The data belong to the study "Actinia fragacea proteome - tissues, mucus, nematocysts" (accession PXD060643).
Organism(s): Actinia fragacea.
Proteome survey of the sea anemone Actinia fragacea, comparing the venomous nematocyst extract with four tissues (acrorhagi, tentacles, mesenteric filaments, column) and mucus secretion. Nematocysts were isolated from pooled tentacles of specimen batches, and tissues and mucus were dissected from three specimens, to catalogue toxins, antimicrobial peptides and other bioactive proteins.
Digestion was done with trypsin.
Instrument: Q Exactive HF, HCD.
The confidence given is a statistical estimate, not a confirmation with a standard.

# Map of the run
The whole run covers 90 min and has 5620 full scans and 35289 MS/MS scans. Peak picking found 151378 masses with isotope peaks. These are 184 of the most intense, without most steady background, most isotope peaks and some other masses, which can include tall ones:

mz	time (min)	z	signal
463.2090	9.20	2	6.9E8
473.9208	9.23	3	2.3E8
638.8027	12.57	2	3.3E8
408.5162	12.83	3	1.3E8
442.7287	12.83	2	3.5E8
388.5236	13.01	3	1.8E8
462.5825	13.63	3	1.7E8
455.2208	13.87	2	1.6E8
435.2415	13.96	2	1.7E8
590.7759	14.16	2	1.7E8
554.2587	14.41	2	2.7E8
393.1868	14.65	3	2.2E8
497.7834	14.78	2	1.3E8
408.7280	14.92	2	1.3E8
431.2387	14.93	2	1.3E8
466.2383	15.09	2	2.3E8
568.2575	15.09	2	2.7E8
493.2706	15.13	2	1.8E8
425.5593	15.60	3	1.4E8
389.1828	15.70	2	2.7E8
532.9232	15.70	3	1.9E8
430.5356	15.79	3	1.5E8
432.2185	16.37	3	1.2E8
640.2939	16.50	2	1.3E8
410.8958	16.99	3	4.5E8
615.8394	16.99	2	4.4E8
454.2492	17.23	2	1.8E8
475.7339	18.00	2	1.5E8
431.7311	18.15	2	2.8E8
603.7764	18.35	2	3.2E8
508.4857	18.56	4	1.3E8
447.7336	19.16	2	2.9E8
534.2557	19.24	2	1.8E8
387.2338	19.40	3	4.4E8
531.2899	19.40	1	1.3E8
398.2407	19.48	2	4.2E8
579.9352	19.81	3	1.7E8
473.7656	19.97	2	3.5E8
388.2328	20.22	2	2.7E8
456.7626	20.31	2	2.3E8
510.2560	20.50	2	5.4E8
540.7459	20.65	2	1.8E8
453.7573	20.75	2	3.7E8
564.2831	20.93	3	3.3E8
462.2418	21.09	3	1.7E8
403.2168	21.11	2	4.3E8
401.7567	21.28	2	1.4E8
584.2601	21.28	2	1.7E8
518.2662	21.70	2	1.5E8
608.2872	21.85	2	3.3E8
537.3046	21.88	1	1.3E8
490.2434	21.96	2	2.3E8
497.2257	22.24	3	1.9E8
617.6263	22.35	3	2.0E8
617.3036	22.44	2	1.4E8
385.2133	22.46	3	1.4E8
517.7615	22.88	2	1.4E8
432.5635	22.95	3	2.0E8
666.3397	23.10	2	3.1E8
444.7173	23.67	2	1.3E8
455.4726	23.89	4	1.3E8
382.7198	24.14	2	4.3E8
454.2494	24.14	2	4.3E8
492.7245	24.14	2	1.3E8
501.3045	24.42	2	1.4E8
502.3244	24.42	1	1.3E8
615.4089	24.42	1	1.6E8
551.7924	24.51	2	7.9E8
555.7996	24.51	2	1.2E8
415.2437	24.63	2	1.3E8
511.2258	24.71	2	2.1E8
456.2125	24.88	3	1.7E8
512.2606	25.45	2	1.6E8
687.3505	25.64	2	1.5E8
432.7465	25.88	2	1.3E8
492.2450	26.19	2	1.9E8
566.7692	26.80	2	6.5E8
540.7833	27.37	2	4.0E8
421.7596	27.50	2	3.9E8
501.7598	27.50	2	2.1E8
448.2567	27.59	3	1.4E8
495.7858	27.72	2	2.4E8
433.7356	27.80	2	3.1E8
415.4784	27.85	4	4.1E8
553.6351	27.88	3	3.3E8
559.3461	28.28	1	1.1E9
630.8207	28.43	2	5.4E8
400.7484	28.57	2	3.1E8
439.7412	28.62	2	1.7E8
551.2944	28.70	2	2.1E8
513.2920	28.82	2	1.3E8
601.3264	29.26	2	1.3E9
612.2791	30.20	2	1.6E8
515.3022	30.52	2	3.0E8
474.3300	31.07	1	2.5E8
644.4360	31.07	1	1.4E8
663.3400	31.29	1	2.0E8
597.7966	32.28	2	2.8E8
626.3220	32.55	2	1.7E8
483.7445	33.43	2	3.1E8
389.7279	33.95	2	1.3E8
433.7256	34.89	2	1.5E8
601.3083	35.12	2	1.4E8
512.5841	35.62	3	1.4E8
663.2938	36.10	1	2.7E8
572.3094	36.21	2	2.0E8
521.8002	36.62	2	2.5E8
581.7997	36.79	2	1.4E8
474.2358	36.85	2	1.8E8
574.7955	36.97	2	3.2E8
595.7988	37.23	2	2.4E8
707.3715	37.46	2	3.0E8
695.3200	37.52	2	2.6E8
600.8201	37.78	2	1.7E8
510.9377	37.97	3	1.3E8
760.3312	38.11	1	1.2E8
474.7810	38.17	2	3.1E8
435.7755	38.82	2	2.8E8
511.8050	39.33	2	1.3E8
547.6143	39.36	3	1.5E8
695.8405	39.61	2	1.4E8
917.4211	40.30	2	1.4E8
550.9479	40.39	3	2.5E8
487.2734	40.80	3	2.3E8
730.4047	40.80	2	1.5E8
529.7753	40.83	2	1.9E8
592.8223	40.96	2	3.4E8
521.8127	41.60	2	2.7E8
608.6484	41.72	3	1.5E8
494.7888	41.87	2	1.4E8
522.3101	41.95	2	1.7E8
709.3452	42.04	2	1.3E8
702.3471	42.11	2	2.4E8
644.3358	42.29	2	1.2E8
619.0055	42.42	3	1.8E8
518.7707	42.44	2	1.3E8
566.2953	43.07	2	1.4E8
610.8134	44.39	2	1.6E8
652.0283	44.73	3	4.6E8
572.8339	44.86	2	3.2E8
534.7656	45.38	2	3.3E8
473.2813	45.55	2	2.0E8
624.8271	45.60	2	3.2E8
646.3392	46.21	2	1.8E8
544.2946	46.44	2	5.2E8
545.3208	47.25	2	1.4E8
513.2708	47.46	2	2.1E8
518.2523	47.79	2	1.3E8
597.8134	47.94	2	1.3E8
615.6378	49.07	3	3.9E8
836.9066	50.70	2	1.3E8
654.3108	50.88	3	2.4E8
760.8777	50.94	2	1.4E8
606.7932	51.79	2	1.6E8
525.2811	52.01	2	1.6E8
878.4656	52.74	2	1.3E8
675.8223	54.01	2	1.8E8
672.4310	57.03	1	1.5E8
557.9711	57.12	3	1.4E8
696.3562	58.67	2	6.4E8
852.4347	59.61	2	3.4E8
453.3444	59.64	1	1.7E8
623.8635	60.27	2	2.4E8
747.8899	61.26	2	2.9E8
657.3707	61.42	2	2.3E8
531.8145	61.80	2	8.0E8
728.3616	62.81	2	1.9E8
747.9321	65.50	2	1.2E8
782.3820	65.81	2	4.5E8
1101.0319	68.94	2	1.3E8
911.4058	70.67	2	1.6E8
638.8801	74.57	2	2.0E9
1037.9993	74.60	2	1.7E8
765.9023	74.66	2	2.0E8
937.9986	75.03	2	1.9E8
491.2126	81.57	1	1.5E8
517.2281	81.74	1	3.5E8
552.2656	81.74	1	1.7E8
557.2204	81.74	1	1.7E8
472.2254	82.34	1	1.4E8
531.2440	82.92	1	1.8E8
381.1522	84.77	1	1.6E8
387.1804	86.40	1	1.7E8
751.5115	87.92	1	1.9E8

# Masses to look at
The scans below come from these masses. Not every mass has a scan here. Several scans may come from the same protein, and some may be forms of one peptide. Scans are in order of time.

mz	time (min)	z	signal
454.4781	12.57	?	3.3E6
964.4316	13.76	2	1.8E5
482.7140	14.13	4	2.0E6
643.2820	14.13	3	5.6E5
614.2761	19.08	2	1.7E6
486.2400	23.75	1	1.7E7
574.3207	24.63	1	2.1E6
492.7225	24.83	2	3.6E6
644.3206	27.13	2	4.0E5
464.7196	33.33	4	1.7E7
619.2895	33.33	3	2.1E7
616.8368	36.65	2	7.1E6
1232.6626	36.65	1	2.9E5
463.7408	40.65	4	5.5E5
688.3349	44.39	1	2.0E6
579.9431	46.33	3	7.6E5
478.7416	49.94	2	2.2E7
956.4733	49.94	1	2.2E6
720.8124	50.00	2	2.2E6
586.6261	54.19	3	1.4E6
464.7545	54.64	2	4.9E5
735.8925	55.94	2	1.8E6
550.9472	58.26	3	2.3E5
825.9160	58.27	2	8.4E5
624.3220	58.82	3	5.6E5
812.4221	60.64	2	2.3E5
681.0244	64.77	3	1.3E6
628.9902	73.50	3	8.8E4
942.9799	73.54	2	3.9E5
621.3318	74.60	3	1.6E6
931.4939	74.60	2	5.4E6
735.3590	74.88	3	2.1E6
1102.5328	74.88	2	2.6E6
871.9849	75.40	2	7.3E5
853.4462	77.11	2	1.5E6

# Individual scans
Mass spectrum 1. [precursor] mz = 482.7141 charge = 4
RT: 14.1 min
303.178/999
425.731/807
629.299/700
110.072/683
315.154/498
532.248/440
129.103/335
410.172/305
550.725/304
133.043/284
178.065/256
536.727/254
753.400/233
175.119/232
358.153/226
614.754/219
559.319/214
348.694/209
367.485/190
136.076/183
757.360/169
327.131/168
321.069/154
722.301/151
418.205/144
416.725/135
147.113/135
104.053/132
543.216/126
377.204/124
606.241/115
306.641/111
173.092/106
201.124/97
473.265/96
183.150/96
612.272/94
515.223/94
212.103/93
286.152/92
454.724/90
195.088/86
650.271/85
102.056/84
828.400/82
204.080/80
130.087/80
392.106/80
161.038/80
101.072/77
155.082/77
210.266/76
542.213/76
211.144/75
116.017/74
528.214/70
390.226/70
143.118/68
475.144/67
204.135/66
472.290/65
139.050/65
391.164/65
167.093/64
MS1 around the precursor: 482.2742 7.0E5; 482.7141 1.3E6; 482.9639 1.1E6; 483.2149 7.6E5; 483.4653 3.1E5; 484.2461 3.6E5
Candidate: C[Carbamidomethyl]C[Carbamidomethyl]ATLHYGHAGAPNDQR (99%)
From: Xaa-Pro dipeptidase (LOC116293104, A0A6P8HKP6, Actinia tenebrosa)
Assignments: 303.178 is y2, 629.299 is y5, 110.072 is imm H, 315.154 is y5(2+), 532.248 is y4, 410.172 is b11(3+), 550.725 is b9(2+), 133.043 is a1, 175.119 is y1, 358.153 is internal-HYG, 614.754 is b11(2+), 367.485 is b9(3+), 136.076 is imm Y, 757.360 is y7, 327.131 is internal-PND, 321.069 is b2, 418.205 is y3, 606.241 is b5, 306.641 is y5-NH3(2+), 173.092 is internal-AT, 612.272 is y5-NH3, 515.223 is y4-NH3, 212.103 is internal-PN, 286.152 is y2-NH3, 195.088 is internal-GH, 650.271 is b12(2+), 828.400 is y8, 392.106 is b3, 101.072 is imm Q, 155.082 is internal-AT-H2O, 475.144 is b4-H2O, 391.164 is b10(3+), 167.093 is internal-GH-CO

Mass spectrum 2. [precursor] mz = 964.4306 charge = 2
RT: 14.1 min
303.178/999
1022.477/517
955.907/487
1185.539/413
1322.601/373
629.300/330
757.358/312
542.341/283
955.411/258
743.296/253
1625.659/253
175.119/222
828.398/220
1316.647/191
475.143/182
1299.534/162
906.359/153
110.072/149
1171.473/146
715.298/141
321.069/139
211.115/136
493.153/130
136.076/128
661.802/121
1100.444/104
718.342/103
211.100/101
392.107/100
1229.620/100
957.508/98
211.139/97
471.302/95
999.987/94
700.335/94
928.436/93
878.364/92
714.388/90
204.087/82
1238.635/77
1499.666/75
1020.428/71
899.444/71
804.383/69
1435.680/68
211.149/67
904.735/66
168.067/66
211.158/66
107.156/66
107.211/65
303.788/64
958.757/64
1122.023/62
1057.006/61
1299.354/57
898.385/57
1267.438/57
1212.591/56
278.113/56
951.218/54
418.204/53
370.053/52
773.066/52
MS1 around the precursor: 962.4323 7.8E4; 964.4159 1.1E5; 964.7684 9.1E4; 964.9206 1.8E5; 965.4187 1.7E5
Same neutral mass as scan 1, at another charge and at about the same time. Recurring here: that scan's b2, b3, y1, y2, y3, y5, y7 and y8.
Candidate: C[Carbamidomethyl]C[Carbamidomethyl]ATLHYGHAGAPNDQR (90%)
From: Xaa-Pro dipeptidase (LOC116293104, A0A6P8HKP6, Actinia tenebrosa)
Assignments: 303.178 is y2, 1022.477 is y10, 955.907 is parent-NH3(2+), 1185.539 is y11, 1322.601 is y12, 629.300 is y5, 757.358 is y7, 955.411 is parent-H2O(2+), 743.296 is b6, 1625.659 is b15, 175.119 is y1, 828.398 is y8, 475.143 is b4-H2O, 1299.534 is b12, 906.359 is b7, 110.072 is imm H, 1171.473 is b10, 715.298 is a6, 321.069 is b2, 493.153 is b4, 136.076 is imm Y, 661.802 is y12(2+), 1100.444 is b9, 718.342 is y13(2+), 392.107 is b3, 700.335 is y6, 878.364 is a7, 804.383 is y15(2+), 1435.680 is y13, 418.204 is y3

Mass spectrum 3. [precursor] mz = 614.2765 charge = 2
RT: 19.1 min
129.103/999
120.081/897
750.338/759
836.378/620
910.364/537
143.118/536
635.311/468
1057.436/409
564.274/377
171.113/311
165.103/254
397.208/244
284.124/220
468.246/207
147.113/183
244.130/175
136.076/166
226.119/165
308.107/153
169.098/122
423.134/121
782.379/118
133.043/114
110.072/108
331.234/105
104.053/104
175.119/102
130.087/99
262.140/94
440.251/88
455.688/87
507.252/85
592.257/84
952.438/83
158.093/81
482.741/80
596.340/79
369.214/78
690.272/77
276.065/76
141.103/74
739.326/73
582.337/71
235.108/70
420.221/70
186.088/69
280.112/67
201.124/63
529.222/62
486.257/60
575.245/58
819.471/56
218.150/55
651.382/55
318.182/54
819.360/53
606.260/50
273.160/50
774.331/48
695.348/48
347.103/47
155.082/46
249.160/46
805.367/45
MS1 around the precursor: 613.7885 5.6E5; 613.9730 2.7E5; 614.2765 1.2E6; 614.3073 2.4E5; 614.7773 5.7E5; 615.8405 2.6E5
Candidate: AVFC[Carbamidomethyl]DAGSSGTR (99%)
From: a variant or close relative of Ectonucleoside triphosphate diphosphohydrolase 1-like (LOC116307079, A0A6P8IZV8, Actinia tenebrosa)
Assignments: 120.081 is imm F, 750.338 is y8, 910.364 is y9, 143.118 is a2, 635.311 is y7, 1057.436 is y10, 564.274 is y6, 171.113 is b2, 308.107 is internal-FC[Carbamidomethyl], 423.134 is internal-FC[Carbamidomethyl]D, 133.043 is imm C(cam), 175.119 is y1, 455.688 is y9(2+), 507.252 is y5, 158.093 is y1-NH3, 276.065 is internal-C[Carbamidomethyl]D, 420.221 is y4, 280.112 is internal-FC[Carbamidomethyl]-CO, 529.222 is y10(2+), 318.182 is b3, 347.103 is internal-C[Carbamidomethyl]DA

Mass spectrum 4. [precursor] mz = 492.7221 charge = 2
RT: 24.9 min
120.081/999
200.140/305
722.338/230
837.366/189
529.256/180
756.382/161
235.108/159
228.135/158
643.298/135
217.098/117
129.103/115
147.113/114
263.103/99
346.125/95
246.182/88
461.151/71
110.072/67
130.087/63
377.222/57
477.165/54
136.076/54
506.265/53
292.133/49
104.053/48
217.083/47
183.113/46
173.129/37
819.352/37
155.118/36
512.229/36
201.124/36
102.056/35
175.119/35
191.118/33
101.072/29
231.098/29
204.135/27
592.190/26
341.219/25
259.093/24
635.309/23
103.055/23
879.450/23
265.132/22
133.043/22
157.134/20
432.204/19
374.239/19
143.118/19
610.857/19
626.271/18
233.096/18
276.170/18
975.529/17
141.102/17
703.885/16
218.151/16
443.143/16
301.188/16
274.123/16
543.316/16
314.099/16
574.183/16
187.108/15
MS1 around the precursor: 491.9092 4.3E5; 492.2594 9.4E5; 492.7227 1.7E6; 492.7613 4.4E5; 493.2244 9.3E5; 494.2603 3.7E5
Candidate: FDSEEMVK (99%)
From: Branched-chain-amino-acid aminotransferase (LOC116306378, A0A6P8J2J0, Actinia tenebrosa)
Assignments: 120.081 is imm F, 722.338 is y6, 837.366 is y7, 235.108 is a2, 129.103 is y1-H2O, 147.113 is y1, 263.103 is b2, 346.125 is internal-SEE, 246.182 is y2, 461.151 is internal-DSEE, 130.087 is y1-NH3, 377.222 is y3, 477.165 is internal-SEEM, 506.265 is y4, 104.053 is imm M, 217.083 is internal-SE, 819.352 is y7-H2O, 102.056 is imm E, 231.098 is internal-EE-CO, 259.093 is internal-EE, 635.309 is y5

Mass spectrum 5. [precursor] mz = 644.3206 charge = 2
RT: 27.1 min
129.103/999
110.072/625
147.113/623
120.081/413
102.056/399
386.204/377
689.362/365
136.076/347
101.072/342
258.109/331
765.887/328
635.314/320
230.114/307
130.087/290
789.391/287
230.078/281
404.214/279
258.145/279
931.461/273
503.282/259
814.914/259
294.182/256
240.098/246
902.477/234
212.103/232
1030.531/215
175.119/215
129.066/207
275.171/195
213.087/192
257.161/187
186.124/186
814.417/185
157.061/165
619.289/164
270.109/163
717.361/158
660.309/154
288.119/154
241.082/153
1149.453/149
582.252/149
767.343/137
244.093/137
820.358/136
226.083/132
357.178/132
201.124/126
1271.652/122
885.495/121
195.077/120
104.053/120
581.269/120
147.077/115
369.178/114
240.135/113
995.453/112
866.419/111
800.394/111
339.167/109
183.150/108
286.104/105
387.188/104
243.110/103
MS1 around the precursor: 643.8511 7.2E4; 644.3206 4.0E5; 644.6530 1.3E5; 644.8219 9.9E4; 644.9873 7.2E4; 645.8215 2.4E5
Candidate: QEVNQWVEQK (99%)
From: Leukocyte elastase inhibitor-like (LOC116293968, A0A6P8HXD8, Actinia tenebrosa)
Assignments: 129.103 is y1-H2O, 147.113 is y1, 102.056 is imm E, 386.204 is y3-H2O, 689.362 is y5, 101.072 is a1, 258.109 is b2, 635.314 is parent-H2O(2+), 230.114 is a2, 130.087 is y1-NH3, 404.214 is y3, 258.145 is y2-NH3, 931.461 is y7, 503.282 is y4, 240.098 is b2-H2O, 1030.531 is y8, 275.171 is y2, 257.161 is y2-H2O, 241.082 is b2-NH3, 582.252 is b5-NH3, 767.343 is b6-H2O, 357.178 is b3, 581.269 is b5-H2O, 995.453 is b8-H2O, 866.419 is b7-H2O, 800.394 is y6-NH3, 339.167 is b3-H2O, 387.188 is y3-NH3, 243.110 is internal-NQ

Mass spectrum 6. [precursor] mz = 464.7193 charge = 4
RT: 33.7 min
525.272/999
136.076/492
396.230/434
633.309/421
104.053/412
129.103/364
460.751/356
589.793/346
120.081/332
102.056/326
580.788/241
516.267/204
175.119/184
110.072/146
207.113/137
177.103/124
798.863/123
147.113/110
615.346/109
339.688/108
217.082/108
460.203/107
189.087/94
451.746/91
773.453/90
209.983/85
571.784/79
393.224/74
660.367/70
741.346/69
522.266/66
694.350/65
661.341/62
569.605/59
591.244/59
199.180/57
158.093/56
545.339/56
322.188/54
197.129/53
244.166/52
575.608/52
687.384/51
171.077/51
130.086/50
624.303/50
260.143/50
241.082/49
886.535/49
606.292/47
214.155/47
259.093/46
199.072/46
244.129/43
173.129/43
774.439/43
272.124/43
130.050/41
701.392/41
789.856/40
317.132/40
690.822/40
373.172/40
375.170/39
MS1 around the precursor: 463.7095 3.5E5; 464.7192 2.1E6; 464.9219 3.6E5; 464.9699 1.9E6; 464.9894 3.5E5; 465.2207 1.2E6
Candidate: MKDTDSEEEIREAFR (99%)
From: Calmodulin-like protein 12 (LOC116309061, A0A6P8J6M5, Actinia tenebrosa)
Assignments: 525.272 is y8(2+), 396.230 is y6(2+), 633.309 is y10(2+), 104.053 is imm M, 460.751 is y7(2+), 589.793 is y9(2+), 120.081 is imm F, 102.056 is imm E, 580.788 is y9-H2O(2+), 516.267 is y8-H2O(2+), 175.119 is y1, 798.863 is y13(2+), 339.688 is y5(2+), 217.082 is internal-DT, 460.203 is internal-KDTD, 189.087 is internal-DT-CO, 451.746 is y7-H2O(2+), 393.224 is y3, 741.346 is y12(2+), 522.266 is y4, 661.341 is y5-NH3, 591.244 is b5, 158.093 is y1-NH3, 322.188 is y2, 575.608 is y14(3+), 624.303 is y10-H2O(2+), 260.143 is b2, 241.082 is internal-EE-H2O, 259.093 is internal-EE, 199.072 is internal-DT-H2O, 244.129 is internal-KD, 789.856 is y13-H2O(2+), 690.822 is y11(2+), 375.170 is b3

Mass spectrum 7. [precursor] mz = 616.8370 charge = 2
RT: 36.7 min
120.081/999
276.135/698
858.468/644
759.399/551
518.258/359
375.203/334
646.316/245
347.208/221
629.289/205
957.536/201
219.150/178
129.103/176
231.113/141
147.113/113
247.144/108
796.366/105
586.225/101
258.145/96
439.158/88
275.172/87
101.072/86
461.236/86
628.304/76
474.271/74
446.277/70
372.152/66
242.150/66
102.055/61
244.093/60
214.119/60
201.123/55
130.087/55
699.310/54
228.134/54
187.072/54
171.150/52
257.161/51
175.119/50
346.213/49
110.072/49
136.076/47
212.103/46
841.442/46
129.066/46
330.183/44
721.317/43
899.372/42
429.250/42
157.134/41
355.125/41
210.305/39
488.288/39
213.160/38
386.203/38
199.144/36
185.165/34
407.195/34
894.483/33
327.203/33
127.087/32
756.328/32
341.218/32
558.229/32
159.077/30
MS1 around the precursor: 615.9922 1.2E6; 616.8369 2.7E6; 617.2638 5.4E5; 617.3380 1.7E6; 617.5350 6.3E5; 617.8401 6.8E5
Candidate: GAFVVLQGGEQK (99%)
From: Xaa-Pro dipeptidase (LOC116293104, A0A6P8HKP6, Actinia tenebrosa)
Assignments: 120.081 is imm F, 276.135 is b3, 858.468 is y8, 759.399 is y7, 518.258 is y5, 375.203 is b4, 646.316 is y6, 347.208 is a4, 629.289 is y6-NH3, 957.536 is y9, 219.150 is internal-FV-CO, 129.103 is y1-H2O, 147.113 is y1, 247.144 is internal-FV, 258.145 is y2-NH3, 275.172 is y2, 101.072 is a2, 461.236 is y4, 628.304 is y6-H2O, 474.271 is b5, 446.277 is a5, 372.152 is internal-QGGE, 242.150 is internal-LQ, 102.055 is imm E, 244.093 is internal-GGE, 130.087 is y1-NH3, 187.072 is internal-GE, 171.150 is internal-VV-CO, 257.161 is y2-H2O, 346.213 is internal-FVV, 841.442 is y8-NH3, 129.066 is b2, 213.160 is internal-VL, 386.203 is y3-H2O, 199.144 is internal-VV, 185.165 is internal-VL-CO, 341.218 is internal-VLQ, 159.077 is internal-GE-CO

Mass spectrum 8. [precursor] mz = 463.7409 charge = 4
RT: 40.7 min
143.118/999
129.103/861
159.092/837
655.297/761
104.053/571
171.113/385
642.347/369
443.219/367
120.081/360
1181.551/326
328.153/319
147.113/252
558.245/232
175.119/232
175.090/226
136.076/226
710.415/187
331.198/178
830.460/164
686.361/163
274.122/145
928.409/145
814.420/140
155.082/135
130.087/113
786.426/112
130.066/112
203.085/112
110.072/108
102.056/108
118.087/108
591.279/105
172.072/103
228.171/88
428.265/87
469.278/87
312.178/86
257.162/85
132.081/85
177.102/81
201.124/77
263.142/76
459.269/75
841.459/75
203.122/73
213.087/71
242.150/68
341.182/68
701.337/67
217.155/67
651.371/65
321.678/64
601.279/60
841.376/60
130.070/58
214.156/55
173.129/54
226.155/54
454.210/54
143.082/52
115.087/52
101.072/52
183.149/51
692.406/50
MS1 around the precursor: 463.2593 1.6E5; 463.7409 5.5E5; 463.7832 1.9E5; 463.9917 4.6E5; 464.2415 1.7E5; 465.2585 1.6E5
Candidate: AVMAAVKPGVSWPDMHR (99%)
From: Xaa-Pro dipeptidase (LOC116293104, A0A6P8HKP6, Actinia tenebrosa)
Assignments: 143.118 is a2, 159.092 is imm W, 655.297 is y5, 104.053 is imm M, 171.113 is b2, 443.219 is y3, 1181.551 is y10, 328.153 is y5(2+), 558.245 is y4, 175.119 is y1, 175.090 is internal-MA-CO, 274.122 is internal-MAA, 928.409 is y7, 155.082 is internal-PG, 203.085 is internal-MA, 110.072 is imm H, 591.279 is y10(2+), 228.171 is internal-VK, 312.178 is y2, 213.087 is internal-PD, 242.150 is internal-AAV, 341.182 is internal-PGVS, 841.376 is y6, 226.155 is internal-KP, 143.082 is internal-AA, 115.087 is internal-AA-CO

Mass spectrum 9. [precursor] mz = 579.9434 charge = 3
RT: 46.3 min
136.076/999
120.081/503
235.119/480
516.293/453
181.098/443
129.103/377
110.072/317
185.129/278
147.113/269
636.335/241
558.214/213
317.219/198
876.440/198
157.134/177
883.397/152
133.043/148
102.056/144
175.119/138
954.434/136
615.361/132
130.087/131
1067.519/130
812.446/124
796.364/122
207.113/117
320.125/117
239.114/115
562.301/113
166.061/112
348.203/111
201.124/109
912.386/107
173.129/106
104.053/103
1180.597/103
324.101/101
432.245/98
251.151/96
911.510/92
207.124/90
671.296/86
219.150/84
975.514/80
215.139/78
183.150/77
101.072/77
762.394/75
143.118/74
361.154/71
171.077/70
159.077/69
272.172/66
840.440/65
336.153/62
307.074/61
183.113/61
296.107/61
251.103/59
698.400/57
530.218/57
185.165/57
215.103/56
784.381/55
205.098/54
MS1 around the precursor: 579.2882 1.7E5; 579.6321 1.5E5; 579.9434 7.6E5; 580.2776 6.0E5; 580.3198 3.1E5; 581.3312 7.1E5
Candidate: YC[Carbamidomethyl]PHLLASC[Carbamidomethyl]GFDGIK (99%)
From: Adenosine deaminase (LOC116293184, A0A6P8HN78, Actinia tenebrosa)
Assignments: 136.076 is imm Y, 120.081 is imm F, 235.119 is internal-PH, 129.103 is y1-H2O, 110.072 is imm H, 185.129 is internal-LA, 147.113 is y1, 636.335 is y6, 558.214 is b4, 317.219 is y3, 157.134 is internal-LA-CO, 883.397 is y8, 133.043 is imm C(cam), 954.434 is y9, 130.087 is y1-NH3, 1067.519 is y10, 796.364 is y7, 320.125 is internal-GFD, 348.203 is internal-PHL, 1180.597 is y11, 324.101 is b2, 432.245 is y4, 251.151 is internal-HL, 207.124 is internal-PH-CO, 671.296 is b5, 159.077 is internal-AS, 336.153 is b5(2+), 296.107 is a2, 530.218 is a4, 784.381 is b6, 205.098 is internal-GF

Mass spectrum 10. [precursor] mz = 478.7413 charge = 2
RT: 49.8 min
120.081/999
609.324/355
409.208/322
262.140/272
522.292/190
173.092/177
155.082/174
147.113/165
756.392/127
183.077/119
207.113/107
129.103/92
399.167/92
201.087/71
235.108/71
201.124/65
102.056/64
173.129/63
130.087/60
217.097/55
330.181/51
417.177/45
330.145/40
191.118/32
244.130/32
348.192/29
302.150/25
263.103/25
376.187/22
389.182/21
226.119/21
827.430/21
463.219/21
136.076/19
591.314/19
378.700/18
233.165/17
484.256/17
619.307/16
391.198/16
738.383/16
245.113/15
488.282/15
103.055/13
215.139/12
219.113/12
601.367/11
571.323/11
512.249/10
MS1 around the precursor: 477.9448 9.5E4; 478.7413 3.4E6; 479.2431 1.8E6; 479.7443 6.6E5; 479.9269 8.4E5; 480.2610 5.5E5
Candidate: EAFSLFDK (99%)
From: Calmodulin-like protein 12 (LOC116309061, A0A6P8J6M5, Actinia tenebrosa)
Assignments: 120.081 is imm F, 609.324 is y5, 409.208 is y3, 262.140 is y2, 522.292 is y4, 173.092 is a2, 147.113 is y1, 756.392 is y6, 183.077 is b2-H2O, 207.113 is internal-FS-CO, 129.103 is y1-H2O, 201.087 is b2, 235.108 is internal-FS, 201.124 is internal-SL, 102.056 is a1, 173.129 is internal-SL-CO, 130.087 is y1-NH3, 217.097 is internal-FS-H2O, 330.181 is internal-FSL-H2O, 417.177 is b4-H2O, 330.145 is b3-H2O, 191.118 is internal-AF-CO, 244.130 is y2-H2O, 348.192 is internal-FSL, 263.103 is internal-FD, 376.187 is internal-LFD, 827.430 is y7, 463.219 is internal-SLFD, 591.314 is y5-H2O, 378.700 is y6(2+), 391.198 is y3-H2O, 738.383 is y6-H2O, 245.113 is y2-NH3, 219.113 is internal-AF

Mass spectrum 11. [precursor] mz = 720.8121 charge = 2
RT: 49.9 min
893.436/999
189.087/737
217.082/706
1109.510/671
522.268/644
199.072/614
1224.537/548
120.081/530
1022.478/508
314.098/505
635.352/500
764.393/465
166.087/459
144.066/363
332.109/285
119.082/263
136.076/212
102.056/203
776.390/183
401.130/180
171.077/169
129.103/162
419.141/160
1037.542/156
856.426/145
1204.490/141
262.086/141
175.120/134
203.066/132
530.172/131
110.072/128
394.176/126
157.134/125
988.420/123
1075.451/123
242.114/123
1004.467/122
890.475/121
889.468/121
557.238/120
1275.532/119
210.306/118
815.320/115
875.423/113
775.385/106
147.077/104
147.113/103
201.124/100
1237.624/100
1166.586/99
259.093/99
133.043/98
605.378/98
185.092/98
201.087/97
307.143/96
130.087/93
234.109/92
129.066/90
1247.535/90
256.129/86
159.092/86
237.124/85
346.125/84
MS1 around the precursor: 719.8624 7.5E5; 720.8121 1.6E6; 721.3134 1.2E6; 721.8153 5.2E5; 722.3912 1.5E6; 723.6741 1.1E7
Candidate: DTDSEEEIREAF (99%)
From: Calmodulin-like protein 12 (LOC116309061, A0A6P8J6M5, Actinia tenebrosa)
Assignments: 893.436 is y7, 189.087 is a2, 217.082 is b2, 1109.510 is y9, 522.268 is y4, 199.072 is b2-H2O, 1224.537 is y10, 120.081 is imm F, 1022.478 is y8, 314.098 is b3-H2O, 635.352 is y5, 764.393 is y6, 166.087 is y1, 332.109 is b3, 102.056 is imm E, 401.130 is b4-H2O, 419.141 is b4, 1204.490 is b10, 203.066 is internal-DS, 530.172 is b5-H2O, 1075.451 is b9, 1004.467 is y8-H2O, 1275.532 is b11, 875.423 is y7-H2O, 259.093 is internal-EE, 201.087 is internal-EA, 1247.535 is a11, 237.124 is y2, 346.125 is internal-SEE

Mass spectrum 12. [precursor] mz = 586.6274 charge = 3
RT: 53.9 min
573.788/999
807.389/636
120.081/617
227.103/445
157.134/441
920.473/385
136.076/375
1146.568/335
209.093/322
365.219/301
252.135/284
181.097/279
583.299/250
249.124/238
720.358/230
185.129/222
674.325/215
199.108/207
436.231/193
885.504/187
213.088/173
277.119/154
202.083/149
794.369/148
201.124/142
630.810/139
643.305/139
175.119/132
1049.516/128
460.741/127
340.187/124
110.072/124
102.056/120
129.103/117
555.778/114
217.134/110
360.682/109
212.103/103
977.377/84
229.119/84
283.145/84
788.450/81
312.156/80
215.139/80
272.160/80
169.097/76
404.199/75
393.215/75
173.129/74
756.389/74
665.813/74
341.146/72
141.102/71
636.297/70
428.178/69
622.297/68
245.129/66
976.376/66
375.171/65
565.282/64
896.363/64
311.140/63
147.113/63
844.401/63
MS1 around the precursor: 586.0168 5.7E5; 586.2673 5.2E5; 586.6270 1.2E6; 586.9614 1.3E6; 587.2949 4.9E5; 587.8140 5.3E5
Candidate: EPALSNPEISHFFNR (98%)
From: Xaa-Pro dipeptidase (LOC116293104, A0A6P8HKP6, Actinia tenebrosa)
Assignments: 573.788 is y9(2+), 807.389 is y6, 120.081 is imm F, 227.103 is b2, 157.134 is internal-AL-CO, 920.473 is y7, 1146.568 is y9, 209.093 is b2-H2O, 583.299 is y4, 720.358 is y5, 185.129 is internal-AL, 674.325 is y11(2+), 199.108 is a2, 436.231 is y3, 202.083 is internal-SN, 201.124 is internal-LS, 630.810 is y10(2+), 175.119 is y1, 1049.516 is y8, 460.741 is y7(2+), 340.187 is internal-PEI, 110.072 is imm H, 102.056 is a1, 360.682 is y5(2+), 212.103 is internal-NP, 272.160 is internal-ALS, 169.097 is internal-PA, 404.199 is y6(2+), 393.215 is b4-H2O, 173.129 is internal-LS-CO, 665.813 is y11-NH3(2+), 341.146 is internal-NPE, 141.102 is internal-PA-CO, 428.178 is internal-SNPE, 622.297 is y10-NH3(2+)

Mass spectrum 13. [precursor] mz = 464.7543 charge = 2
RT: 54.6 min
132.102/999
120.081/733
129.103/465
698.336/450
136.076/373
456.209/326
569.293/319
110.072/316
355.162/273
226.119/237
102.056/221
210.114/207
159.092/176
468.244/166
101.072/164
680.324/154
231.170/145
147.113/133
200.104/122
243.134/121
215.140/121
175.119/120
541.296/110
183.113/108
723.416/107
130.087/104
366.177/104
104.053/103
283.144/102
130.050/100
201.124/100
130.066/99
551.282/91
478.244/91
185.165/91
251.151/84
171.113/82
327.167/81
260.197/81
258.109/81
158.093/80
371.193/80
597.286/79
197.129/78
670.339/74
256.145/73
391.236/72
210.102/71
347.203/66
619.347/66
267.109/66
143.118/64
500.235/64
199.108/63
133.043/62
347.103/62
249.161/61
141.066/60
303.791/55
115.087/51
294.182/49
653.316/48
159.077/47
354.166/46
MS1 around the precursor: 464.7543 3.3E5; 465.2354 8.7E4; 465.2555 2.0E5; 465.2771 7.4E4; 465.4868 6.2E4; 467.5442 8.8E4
Candidate: TPQELEVL (99%)
From: Xaa-Pro dipeptidase (LOC116293104, A0A6P8HKP6, Actinia tenebrosa)
Assignments: 132.102 is y1, 698.336 is b6, 456.209 is b4, 569.293 is b5, 355.162 is internal-PQE, 102.056 is imm E, 468.244 is internal-PQEL, 101.072 is imm Q, 680.324 is b6-H2O, 231.170 is y2, 541.296 is a5, 551.282 is b5-H2O, 171.113 is a2, 327.167 is b3, 371.193 is internal-QEL, 597.286 is internal-PQELE, 670.339 is a6, 500.235 is internal-QELE, 199.108 is b2

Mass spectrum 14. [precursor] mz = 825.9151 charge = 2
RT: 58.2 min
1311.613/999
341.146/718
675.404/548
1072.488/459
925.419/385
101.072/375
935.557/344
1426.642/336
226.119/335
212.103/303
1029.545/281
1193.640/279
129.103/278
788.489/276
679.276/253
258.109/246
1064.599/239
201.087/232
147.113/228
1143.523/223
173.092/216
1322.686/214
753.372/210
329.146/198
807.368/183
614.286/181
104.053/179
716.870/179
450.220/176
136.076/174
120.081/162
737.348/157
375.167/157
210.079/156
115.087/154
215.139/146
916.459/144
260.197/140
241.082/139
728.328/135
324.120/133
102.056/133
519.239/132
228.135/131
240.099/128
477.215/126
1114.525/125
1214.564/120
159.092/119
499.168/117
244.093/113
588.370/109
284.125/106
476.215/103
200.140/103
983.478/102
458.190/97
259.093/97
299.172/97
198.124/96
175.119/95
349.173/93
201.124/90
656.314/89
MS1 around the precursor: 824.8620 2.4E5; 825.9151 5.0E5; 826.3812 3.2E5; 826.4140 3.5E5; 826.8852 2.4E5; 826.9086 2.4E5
Candidate: AEQEEEFISNTLLK (99%)
From: Coiled-coil domain-containing protein 6-like isoform X1 (LOC116288237, A0A6P8H624, Actinia tenebrosa)
Assignments: 675.404 is y6, 101.072 is imm Q, 935.557 is y8, 1193.640 is y10, 129.103 is y1-H2O, 788.489 is y7, 1064.599 is y9, 201.087 is b2, 147.113 is y1, 173.092 is a2, 1322.686 is y11, 329.146 is b3, 716.870 is y12-H2O(2+), 120.081 is imm F, 260.197 is y2, 102.056 is imm E, 588.370 is y5, 458.190 is b4

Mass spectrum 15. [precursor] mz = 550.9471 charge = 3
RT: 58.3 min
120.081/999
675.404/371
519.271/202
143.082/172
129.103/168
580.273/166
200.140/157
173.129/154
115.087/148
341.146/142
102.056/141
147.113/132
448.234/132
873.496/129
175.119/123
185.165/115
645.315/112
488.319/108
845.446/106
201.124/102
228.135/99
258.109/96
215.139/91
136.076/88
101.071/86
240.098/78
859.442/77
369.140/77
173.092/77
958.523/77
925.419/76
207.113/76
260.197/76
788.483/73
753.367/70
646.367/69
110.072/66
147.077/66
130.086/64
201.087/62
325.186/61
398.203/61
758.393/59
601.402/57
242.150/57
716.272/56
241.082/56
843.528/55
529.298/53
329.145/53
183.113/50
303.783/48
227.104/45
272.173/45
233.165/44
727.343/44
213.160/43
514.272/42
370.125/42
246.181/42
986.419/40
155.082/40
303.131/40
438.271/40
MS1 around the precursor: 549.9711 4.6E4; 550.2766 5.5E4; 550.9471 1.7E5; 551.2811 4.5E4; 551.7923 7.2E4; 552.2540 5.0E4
Same neutral mass as scan 14, in a different charge state and at about the same time. Shared peaks include scan 14's b2, b3, y1, y2, y6 and y7.
Candidate: AEQEEEFISNTLLK (99%)
From: Coiled-coil domain-containing protein 6-like isoform X1 (LOC116288237, A0A6P8H624, Actinia tenebrosa)
Assignments: 120.081 is imm F, 675.404 is y6, 129.103 is y1-H2O, 102.056 is imm E, 147.113 is y1, 101.071 is imm Q, 173.092 is a2, 260.197 is y2, 788.483 is y7, 130.086 is y1-NH3, 201.087 is b2, 716.272 is b6, 329.145 is b3, 303.131 is internal-SNT

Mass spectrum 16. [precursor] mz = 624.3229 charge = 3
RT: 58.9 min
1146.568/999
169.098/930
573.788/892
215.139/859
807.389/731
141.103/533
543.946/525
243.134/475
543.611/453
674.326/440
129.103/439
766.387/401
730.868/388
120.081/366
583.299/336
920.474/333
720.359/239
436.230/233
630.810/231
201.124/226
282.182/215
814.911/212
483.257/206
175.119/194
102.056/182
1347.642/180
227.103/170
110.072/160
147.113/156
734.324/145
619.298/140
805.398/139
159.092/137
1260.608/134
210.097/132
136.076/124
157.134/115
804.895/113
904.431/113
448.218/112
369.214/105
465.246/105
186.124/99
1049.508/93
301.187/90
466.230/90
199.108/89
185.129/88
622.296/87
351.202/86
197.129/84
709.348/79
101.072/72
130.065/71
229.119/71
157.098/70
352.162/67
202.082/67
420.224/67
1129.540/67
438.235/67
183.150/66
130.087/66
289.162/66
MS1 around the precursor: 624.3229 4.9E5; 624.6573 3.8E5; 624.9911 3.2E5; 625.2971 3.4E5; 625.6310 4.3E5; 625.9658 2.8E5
Compared with scan 12, this peptide measures about 113.09 Da heavier. Shared peaks include scan 12's y5, y6, y7, y8, y9, y9(2+), y10(2+) and y11(2+).
Candidate: LEPALSNPEISHFFNR (99%)
From: Xaa-Pro dipeptidase (LOC116293104, A0A6P8HKP6, Actinia tenebrosa)
Assignments: 1146.568 is y9, 169.098 is internal-PA, 573.788 is y9(2+), 215.139 is a2, 807.389 is y6, 141.103 is internal-PA-CO, 543.946 is y14(3+) M+1, 243.134 is b2, 543.611 is y14(3+), 674.326 is y11(2+), 766.387 is y13(2+), 730.868 is y12(2+), 120.081 is imm F, 583.299 is y4, 920.474 is y7, 720.359 is y5, 436.230 is y3, 630.810 is y10(2+), 201.124 is internal-LS, 282.182 is internal-PAL, 814.911 is y14(2+), 483.257 is internal-PALSN, 175.119 is y1, 102.056 is imm E, 1347.642 is y11, 227.103 is internal-EP, 110.072 is imm H, 1260.608 is y10, 157.134 is internal-AL-CO, 369.214 is internal-PALS, 1049.508 is y8, 199.108 is internal-EP-CO, 185.129 is internal-AL, 622.296 is y10-NH3(2+), 202.082 is internal-SN, 1129.540 is y9-NH3, 289.162 is y2

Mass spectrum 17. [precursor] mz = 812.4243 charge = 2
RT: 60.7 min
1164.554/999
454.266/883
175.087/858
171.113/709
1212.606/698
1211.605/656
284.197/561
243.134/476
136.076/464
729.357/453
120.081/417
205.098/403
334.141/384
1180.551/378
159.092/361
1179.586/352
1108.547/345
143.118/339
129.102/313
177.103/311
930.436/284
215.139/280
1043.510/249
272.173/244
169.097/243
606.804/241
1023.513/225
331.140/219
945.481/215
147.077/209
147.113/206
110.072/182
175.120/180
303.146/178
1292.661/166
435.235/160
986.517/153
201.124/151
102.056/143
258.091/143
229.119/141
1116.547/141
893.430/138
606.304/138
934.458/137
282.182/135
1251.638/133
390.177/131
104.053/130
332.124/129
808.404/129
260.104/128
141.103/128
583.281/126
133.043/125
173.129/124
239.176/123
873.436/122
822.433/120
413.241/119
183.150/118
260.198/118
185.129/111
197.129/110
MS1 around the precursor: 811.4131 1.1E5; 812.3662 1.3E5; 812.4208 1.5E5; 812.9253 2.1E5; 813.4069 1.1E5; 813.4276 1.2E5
Candidate: AVLEPALSNPEISHF (99%)
From: Xaa-Pro dipeptidase (LOC116293104, A0A6P8HKP6, Actinia tenebrosa)
Assignments: 171.113 is b2, 1212.606 is y11 M+1, 1211.605 is y11, 284.197 is b3, 729.357 is y6, 120.081 is imm F, 143.118 is a2, 930.436 is y8, 1043.510 is y9, 110.072 is imm H, 303.146 is y2, 102.056 is imm E, 606.304 is y11(2+), 282.182 is internal-PAL, 390.177 is y3, 413.241 is b4

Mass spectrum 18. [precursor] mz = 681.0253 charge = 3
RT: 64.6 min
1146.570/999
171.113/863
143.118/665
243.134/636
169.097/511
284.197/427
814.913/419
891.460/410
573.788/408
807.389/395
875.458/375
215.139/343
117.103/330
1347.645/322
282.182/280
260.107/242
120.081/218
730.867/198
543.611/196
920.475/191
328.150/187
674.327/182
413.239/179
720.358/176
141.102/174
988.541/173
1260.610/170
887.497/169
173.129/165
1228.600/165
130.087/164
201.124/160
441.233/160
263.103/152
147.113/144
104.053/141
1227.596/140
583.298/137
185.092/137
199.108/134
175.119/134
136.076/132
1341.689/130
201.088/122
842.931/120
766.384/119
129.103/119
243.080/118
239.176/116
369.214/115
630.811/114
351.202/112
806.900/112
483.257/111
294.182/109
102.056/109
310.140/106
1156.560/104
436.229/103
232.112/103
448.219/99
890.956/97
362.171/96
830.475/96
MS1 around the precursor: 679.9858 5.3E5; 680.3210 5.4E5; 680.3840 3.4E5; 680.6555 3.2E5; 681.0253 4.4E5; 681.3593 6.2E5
Relative to scan 16, this peptide measures about 170.11 Da heavier. The peaks in common include scan 16's y9(2+), y10, y10(2+), y11, y11(2+), y12(2+), y13(2+) and y14(2+). Shifted by that mass: that scan's b2 to 413.239 (b4 here).
Candidate: AVLEPALSNPEISHFFNR (99%)
From: Xaa-Pro dipeptidase (LOC116293104, A0A6P8HKP6, Actinia tenebrosa)
Assignments: 1146.570 is y9, 171.113 is b2, 143.118 is a2, 243.134 is internal-LE, 169.097 is internal-PA, 284.197 is b3, 814.913 is y14(2+), 573.788 is y9(2+), 807.389 is y6, 215.139 is internal-LE-CO, 1347.645 is y11, 282.182 is internal-PAL, 120.081 is imm F, 730.867 is y12(2+), 920.475 is y7, 674.327 is y11(2+), 413.239 is b4, 720.358 is y5, 141.102 is internal-PA-CO, 1260.610 is y10, 173.129 is internal-LS-CO, 201.124 is internal-LS, 583.298 is y4, 175.119 is y1, 766.384 is y13(2+), 369.214 is internal-PALS, 630.811 is y10(2+), 483.257 is internal-PALSN, 102.056 is imm E, 436.229 is y3

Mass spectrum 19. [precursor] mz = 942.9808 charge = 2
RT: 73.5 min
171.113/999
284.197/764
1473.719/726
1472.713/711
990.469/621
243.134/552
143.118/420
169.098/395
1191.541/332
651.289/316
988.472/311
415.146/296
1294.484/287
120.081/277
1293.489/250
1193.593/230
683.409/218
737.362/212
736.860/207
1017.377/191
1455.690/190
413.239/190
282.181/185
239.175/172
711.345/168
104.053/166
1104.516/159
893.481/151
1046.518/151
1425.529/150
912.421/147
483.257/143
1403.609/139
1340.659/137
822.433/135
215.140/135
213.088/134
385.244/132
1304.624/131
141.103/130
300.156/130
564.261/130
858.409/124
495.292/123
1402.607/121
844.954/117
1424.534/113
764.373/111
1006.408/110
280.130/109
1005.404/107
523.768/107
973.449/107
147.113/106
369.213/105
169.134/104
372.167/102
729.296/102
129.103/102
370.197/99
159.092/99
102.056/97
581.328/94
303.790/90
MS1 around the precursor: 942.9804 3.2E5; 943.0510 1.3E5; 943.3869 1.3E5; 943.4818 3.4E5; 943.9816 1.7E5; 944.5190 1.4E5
Compared with scan 18, this peptide measures about 156.11 Da lighter. Recurring here: that scan's b2, b3 and b4. Shifted by that mass: that scan's y3 to 280.130 (y2 here), y5 to 564.261 (y4 here), y6 to 651.289 (y5 here), y7 to 764.373 (y6 here), y9 to 990.469 (y8 here).
Candidate: AVLEPALSNPEISHFFN (99%)
From: Xaa-Pro dipeptidase (LOC116293104, A0A6P8HKP6, Actinia tenebrosa)
Assignments: 171.113 is b2, 284.197 is b3, 1473.719 is y13 M+1, 1472.713 is y13, 990.469 is y8, 243.134 is internal-LE, 143.118 is a2, 169.098 is internal-PA, 1191.541 is y10, 651.289 is y5, 120.081 is imm F, 737.362 is y13(2+) M+1, 736.860 is y13(2+), 1455.690 is y13-NH3, 413.239 is b4, 282.181 is internal-PAL, 711.345 is internal-PEISHF, 1104.516 is y9, 483.257 is internal-PALSN, 215.140 is internal-LE-CO, 385.244 is a4, 1304.624 is y11, 141.103 is internal-PA-CO, 564.261 is y4, 764.373 is y6, 280.130 is y2, 973.449 is y8-NH3, 369.213 is internal-PALS, 372.167 is internal-SHF, 102.056 is imm E, 581.328 is b6

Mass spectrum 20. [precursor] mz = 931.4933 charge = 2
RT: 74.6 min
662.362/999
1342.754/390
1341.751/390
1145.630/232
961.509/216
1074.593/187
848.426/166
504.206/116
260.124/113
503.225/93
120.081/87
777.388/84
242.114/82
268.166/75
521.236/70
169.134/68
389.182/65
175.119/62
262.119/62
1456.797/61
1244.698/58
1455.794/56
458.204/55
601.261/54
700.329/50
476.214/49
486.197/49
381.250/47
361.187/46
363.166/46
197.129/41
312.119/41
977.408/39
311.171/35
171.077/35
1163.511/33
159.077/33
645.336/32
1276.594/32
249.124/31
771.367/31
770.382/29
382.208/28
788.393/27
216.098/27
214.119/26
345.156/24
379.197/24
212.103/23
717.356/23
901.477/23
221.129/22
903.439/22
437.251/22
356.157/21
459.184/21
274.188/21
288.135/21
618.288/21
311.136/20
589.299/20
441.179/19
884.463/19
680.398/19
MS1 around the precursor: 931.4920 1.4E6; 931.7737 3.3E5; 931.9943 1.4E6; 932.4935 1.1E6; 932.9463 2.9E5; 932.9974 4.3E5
Candidate: TGTFNPVALLADPQYVR (99%)
From: Branched-chain-amino-acid aminotransferase (LOC116306378, A0A6P8J2J0, Actinia tenebrosa)
Assignments: 662.362 is y5, 1342.754 is y12 M+1, 1341.751 is y12, 1145.630 is y10, 961.509 is y8, 1074.593 is y9, 848.426 is y7, 504.206 is b5-NH3, 260.124 is b3, 503.225 is b5-H2O, 120.081 is imm F, 777.388 is y6, 242.114 is b3-H2O, 268.166 is internal-PVA, 521.236 is b5, 169.134 is internal-PV-CO, 389.182 is b4-H2O, 175.119 is y1, 262.119 is internal-FN, 1456.797 is y13 M+1, 1244.698 is y11, 1455.794 is y13, 601.261 is b6-NH3, 700.329 is b7-NH3, 381.250 is internal-PVAL, 363.166 is internal-TFN, 197.129 is internal-PV, 311.171 is internal-NPV, 159.077 is b2, 645.336 is y5-NH3, 249.124 is internal-TF, 771.367 is b8-NH3, 770.382 is b8-H2O, 382.208 is internal-NPVA, 788.393 is b8, 345.156 is internal-TFN-H2O, 212.103 is internal-NP, 717.356 is b7, 901.477 is b9, 221.129 is internal-TF-CO, 437.251 is y3, 274.188 is y2, 618.288 is b6

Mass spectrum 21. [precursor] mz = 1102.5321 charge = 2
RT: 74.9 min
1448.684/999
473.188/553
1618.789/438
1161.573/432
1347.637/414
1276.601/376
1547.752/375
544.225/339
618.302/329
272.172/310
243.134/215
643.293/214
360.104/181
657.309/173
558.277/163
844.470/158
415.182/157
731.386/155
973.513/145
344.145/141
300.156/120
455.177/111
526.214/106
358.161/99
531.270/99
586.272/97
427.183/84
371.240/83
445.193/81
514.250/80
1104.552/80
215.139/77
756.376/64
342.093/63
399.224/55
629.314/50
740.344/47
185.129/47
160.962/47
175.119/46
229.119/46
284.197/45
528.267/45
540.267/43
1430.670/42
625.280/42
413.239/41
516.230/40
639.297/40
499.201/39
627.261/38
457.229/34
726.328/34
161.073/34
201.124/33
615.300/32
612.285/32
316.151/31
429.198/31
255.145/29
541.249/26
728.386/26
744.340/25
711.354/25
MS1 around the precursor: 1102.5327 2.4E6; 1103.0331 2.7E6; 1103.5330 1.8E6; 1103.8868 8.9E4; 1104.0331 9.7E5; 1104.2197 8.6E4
Candidate: IEDDIAVTADGMELLSC[Carbamidomethyl]VPR (99%)
From: Xaa-Pro dipeptidase (LOC116293104, A0A6P8HKP6, Actinia tenebrosa)
Assignments: 1448.684 is y13, 473.188 is b4, 1618.789 is y15, 1161.573 is y10, 1347.637 is y12, 1276.601 is y11, 1547.752 is y14, 618.302 is y5, 272.172 is y2, 243.134 is b2, 360.104 is internal-EDD, 657.309 is b6, 558.277 is a5, 844.470 is y7, 415.182 is internal-DDIA, 731.386 is y6, 973.513 is y8, 344.145 is internal-DDI, 300.156 is internal-DIA, 455.177 is b4-H2O, 358.161 is b3, 531.270 is y4, 586.272 is b5, 371.240 is y3, 445.193 is a4, 1104.552 is y9, 215.139 is a2, 756.376 is b7, 342.093 is internal-EDD-H2O, 399.224 is internal-DIAV, 629.314 is a6, 185.129 is internal-IA, 175.119 is y1, 229.119 is internal-DI, 284.197 is internal-IAV, 1430.670 is y13-H2O, 639.297 is b6-H2O, 201.124 is internal-VT, 255.145 is y2-NH3, 728.386 is a7

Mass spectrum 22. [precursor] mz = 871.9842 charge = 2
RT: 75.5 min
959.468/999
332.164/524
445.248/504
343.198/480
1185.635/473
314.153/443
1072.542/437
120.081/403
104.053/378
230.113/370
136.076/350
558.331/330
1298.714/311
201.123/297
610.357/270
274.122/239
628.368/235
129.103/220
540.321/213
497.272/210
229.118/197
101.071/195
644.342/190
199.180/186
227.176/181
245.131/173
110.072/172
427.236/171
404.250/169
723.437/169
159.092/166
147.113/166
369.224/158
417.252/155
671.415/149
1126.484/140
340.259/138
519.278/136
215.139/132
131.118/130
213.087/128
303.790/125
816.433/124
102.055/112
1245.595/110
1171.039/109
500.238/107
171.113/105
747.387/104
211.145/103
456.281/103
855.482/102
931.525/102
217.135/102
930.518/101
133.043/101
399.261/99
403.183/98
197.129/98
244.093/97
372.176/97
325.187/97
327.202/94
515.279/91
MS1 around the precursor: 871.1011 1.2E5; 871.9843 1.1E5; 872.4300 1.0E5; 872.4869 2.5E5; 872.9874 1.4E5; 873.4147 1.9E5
Candidate: ISMIILLPDEVDGLSK (99%)
From: Leukocyte elastase inhibitor-like (LOC116293968, A0A6P8HXD8, Actinia tenebrosa)
Assignments: 959.468 is y9, 332.164 is b3, 445.248 is b4, 1185.635 is y11, 314.153 is b3-H2O, 1072.542 is y10, 104.053 is imm M, 558.331 is b5, 1298.714 is y12, 201.123 is b2, 129.103 is y1-H2O, 540.321 is b5-H2O, 229.118 is internal-EV, 199.180 is internal-II-CO, 227.176 is internal-II, 245.131 is internal-MI, 427.236 is b4-H2O, 404.250 is y4, 147.113 is y1, 417.252 is a4, 671.415 is b6, 340.259 is internal-IIL, 519.278 is y5, 213.087 is internal-PD, 102.055 is imm E, 171.113 is internal-GL, 747.387 is y7, 211.145 is internal-LP, 217.135 is internal-MI-CO

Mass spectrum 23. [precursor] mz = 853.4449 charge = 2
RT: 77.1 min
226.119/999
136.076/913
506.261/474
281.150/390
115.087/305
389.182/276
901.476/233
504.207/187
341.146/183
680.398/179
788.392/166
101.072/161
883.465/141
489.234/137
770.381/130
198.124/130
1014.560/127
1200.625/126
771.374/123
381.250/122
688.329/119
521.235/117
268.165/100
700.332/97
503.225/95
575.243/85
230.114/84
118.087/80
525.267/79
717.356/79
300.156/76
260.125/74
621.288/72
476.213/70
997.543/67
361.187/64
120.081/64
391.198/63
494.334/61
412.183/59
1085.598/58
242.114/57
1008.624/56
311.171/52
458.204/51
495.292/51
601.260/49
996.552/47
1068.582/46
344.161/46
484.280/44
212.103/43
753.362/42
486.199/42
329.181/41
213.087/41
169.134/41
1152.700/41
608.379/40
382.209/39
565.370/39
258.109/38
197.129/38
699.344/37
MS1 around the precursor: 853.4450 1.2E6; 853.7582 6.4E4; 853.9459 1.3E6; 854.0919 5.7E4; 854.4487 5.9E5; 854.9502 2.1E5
Relative to scan 20, the neutral mass is about 156.10 Da lighter. The peaks in common include that scan's b3, b5, b7, b8 and b9. Moved by the same mass: scan 20's y2 to 118.087 (y1 here), y3 to 281.150 (y2 here), y5 to 506.261 (y4 here), y6 to 621.288 (y5 here).
Candidate: TGTFNPVALLADPQYV (99%)
From: Branched-chain-amino-acid aminotransferase (LOC116306378, A0A6P8J2J0, Actinia tenebrosa)
Assignments: 226.119 is internal-PQ, 136.076 is imm Y, 506.261 is y4, 281.150 is y2, 389.182 is b4-H2O, 901.476 is b9, 504.207 is b5-NH3, 341.146 is internal-DPQ, 788.392 is b8, 101.072 is imm Q, 883.465 is b9-H2O, 489.234 is y4-NH3, 770.381 is b8-H2O, 198.124 is internal-PQ-CO, 1014.560 is b10, 1200.625 is b12, 771.374 is b8-NH3, 381.250 is internal-PVAL, 521.235 is b5, 268.165 is internal-PVA, 700.332 is b7-NH3, 503.225 is b5-H2O, 118.087 is y1, 717.356 is b7, 300.156 is internal-LAD, 260.125 is b3, 621.288 is y5, 997.543 is b10-NH3, 120.081 is imm F, 391.198 is y3-H2O, 494.334 is internal-PVALL, 412.183 is internal-ADPQ, 1085.598 is b11, 242.114 is b3-H2O, 311.171 is internal-NPV, 601.260 is b6-NH3, 996.552 is b10-H2O, 1068.582 is b11-NH3, 212.103 is internal-NP, 213.087 is internal-DP, 169.134 is internal-PV-CO, 382.209 is internal-NPVA, 565.370 is internal-PVALLA, 197.129 is internal-PV, 699.344 is b7-H2O

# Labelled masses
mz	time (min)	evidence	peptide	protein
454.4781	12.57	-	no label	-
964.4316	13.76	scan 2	C[Carbamidomethyl]C[Carbamidomethyl]ATLHYGHAGAPNDQR	Xaa-Pro dipeptidase (A0A6P8HKP6)
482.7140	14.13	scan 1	C[Carbamidomethyl]C[Carbamidomethyl]ATLHYGHAGAPNDQR	Xaa-Pro dipeptidase (A0A6P8HKP6)
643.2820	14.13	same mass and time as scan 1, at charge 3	C[Carbamidomethyl]C[Carbamidomethyl]ATLHYGHAGAPNDQR	Xaa-Pro dipeptidase (A0A6P8HKP6)
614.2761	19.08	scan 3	AVFC[Carbamidomethyl]DAGSSGTR	a variant or close relative of Ectonucleoside triphosphate diphosphohydrolase 1-like (A0A6P8IZV8)
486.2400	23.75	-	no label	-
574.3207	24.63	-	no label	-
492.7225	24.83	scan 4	FDSEEMVK	Branched-chain-amino-acid aminotransferase (A0A6P8J2J0)
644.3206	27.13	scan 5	QEVNQWVEQK	Leukocyte elastase inhibitor-like (A0A6P8HXD8)
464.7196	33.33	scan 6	MKDTDSEEEIREAFR	Calmodulin-like protein 12 (A0A6P8J6M5)
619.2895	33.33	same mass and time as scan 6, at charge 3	MKDTDSEEEIREAFR	Calmodulin-like protein 12 (A0A6P8J6M5)
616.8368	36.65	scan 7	GAFVVLQGGEQK	Xaa-Pro dipeptidase (A0A6P8HKP6)
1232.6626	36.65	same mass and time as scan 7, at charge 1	GAFVVLQGGEQK	Xaa-Pro dipeptidase (A0A6P8HKP6)
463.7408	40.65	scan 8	AVMAAVKPGVSWPDMHR	Xaa-Pro dipeptidase (A0A6P8HKP6)
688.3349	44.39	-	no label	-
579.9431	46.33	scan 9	YC[Carbamidomethyl]PHLLASC[Carbamidomethyl]GFDGIK	Adenosine deaminase (A0A6P8HN78)
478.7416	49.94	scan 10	EAFSLFDK	Calmodulin-like protein 12 (A0A6P8J6M5)
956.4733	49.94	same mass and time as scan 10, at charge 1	EAFSLFDK	Calmodulin-like protein 12 (A0A6P8J6M5)
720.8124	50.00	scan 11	DTDSEEEIREAF	Calmodulin-like protein 12 (A0A6P8J6M5)
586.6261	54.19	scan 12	EPALSNPEISHFFNR	Xaa-Pro dipeptidase (A0A6P8HKP6)
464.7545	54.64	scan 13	TPQELEVL	Xaa-Pro dipeptidase (A0A6P8HKP6)
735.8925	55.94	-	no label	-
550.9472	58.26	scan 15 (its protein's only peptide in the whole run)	AEQEEEFISNTLLK	Coiled-coil domain-containing protein 6-like isoform X1 (A0A6P8H624) (rests on one peptide)
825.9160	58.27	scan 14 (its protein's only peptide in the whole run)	AEQEEEFISNTLLK	Coiled-coil domain-containing protein 6-like isoform X1 (A0A6P8H624) (rests on one peptide)
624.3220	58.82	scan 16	LEPALSNPEISHFFNR	Xaa-Pro dipeptidase (A0A6P8HKP6)
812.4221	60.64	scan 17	AVLEPALSNPEISHF	Xaa-Pro dipeptidase (A0A6P8HKP6)
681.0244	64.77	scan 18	AVLEPALSNPEISHFFNR	Xaa-Pro dipeptidase (A0A6P8HKP6)
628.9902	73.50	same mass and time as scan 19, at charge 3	AVLEPALSNPEISHFFN	Xaa-Pro dipeptidase (A0A6P8HKP6)
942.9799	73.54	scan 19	AVLEPALSNPEISHFFN	Xaa-Pro dipeptidase (A0A6P8HKP6)
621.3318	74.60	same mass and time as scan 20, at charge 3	TGTFNPVALLADPQYVR	Branched-chain-amino-acid aminotransferase (A0A6P8J2J0)
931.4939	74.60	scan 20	TGTFNPVALLADPQYVR	Branched-chain-amino-acid aminotransferase (A0A6P8J2J0)
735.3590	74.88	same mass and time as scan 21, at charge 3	IEDDIAVTADGMELLSC[Carbamidomethyl]VPR	Xaa-Pro dipeptidase (A0A6P8HKP6)
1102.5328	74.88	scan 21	IEDDIAVTADGMELLSC[Carbamidomethyl]VPR	Xaa-Pro dipeptidase (A0A6P8HKP6)
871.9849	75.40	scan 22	ISMIILLPDEVDGLSK	Leukocyte elastase inhibitor-like (A0A6P8HXD8)
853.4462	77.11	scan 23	TGTFNPVALLADPQYV	Branched-chain-amino-acid aminotransferase (A0A6P8J2J0)

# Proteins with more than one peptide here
- Scans 1, 2, 7, 8, 12, 13, 16, 17, 18, 19 and 21: 10 peptides of Xaa-Pro dipeptidase (LOC116293104, A0A6P8HKP6, Actinia tenebrosa). These scans cover residues 42-53, 187-194, 249-265, 314-330, 419-436 and 450-469 of its 495 residues.
- Scans 4, 20 and 23: 3 peptides of Branched-chain-amino-acid aminotransferase (LOC116306378, A0A6P8J2J0, Actinia tenebrosa). These scans cover residues 35-42 and 99-115 of its 232 residues.
- Scans 5 and 22: 2 peptides of Leukocyte elastase inhibitor-like (LOC116293968, A0A6P8HXD8, Actinia tenebrosa). These scans cover residues 171-180 and 267-282 of its 418 residues.
- Scans 6, 10 and 11: 3 peptides of Calmodulin-like protein 12 (LOC116309061, A0A6P8J6M5, Actinia tenebrosa). These scans cover residues 15-22 and 375-389 of its 447 residues.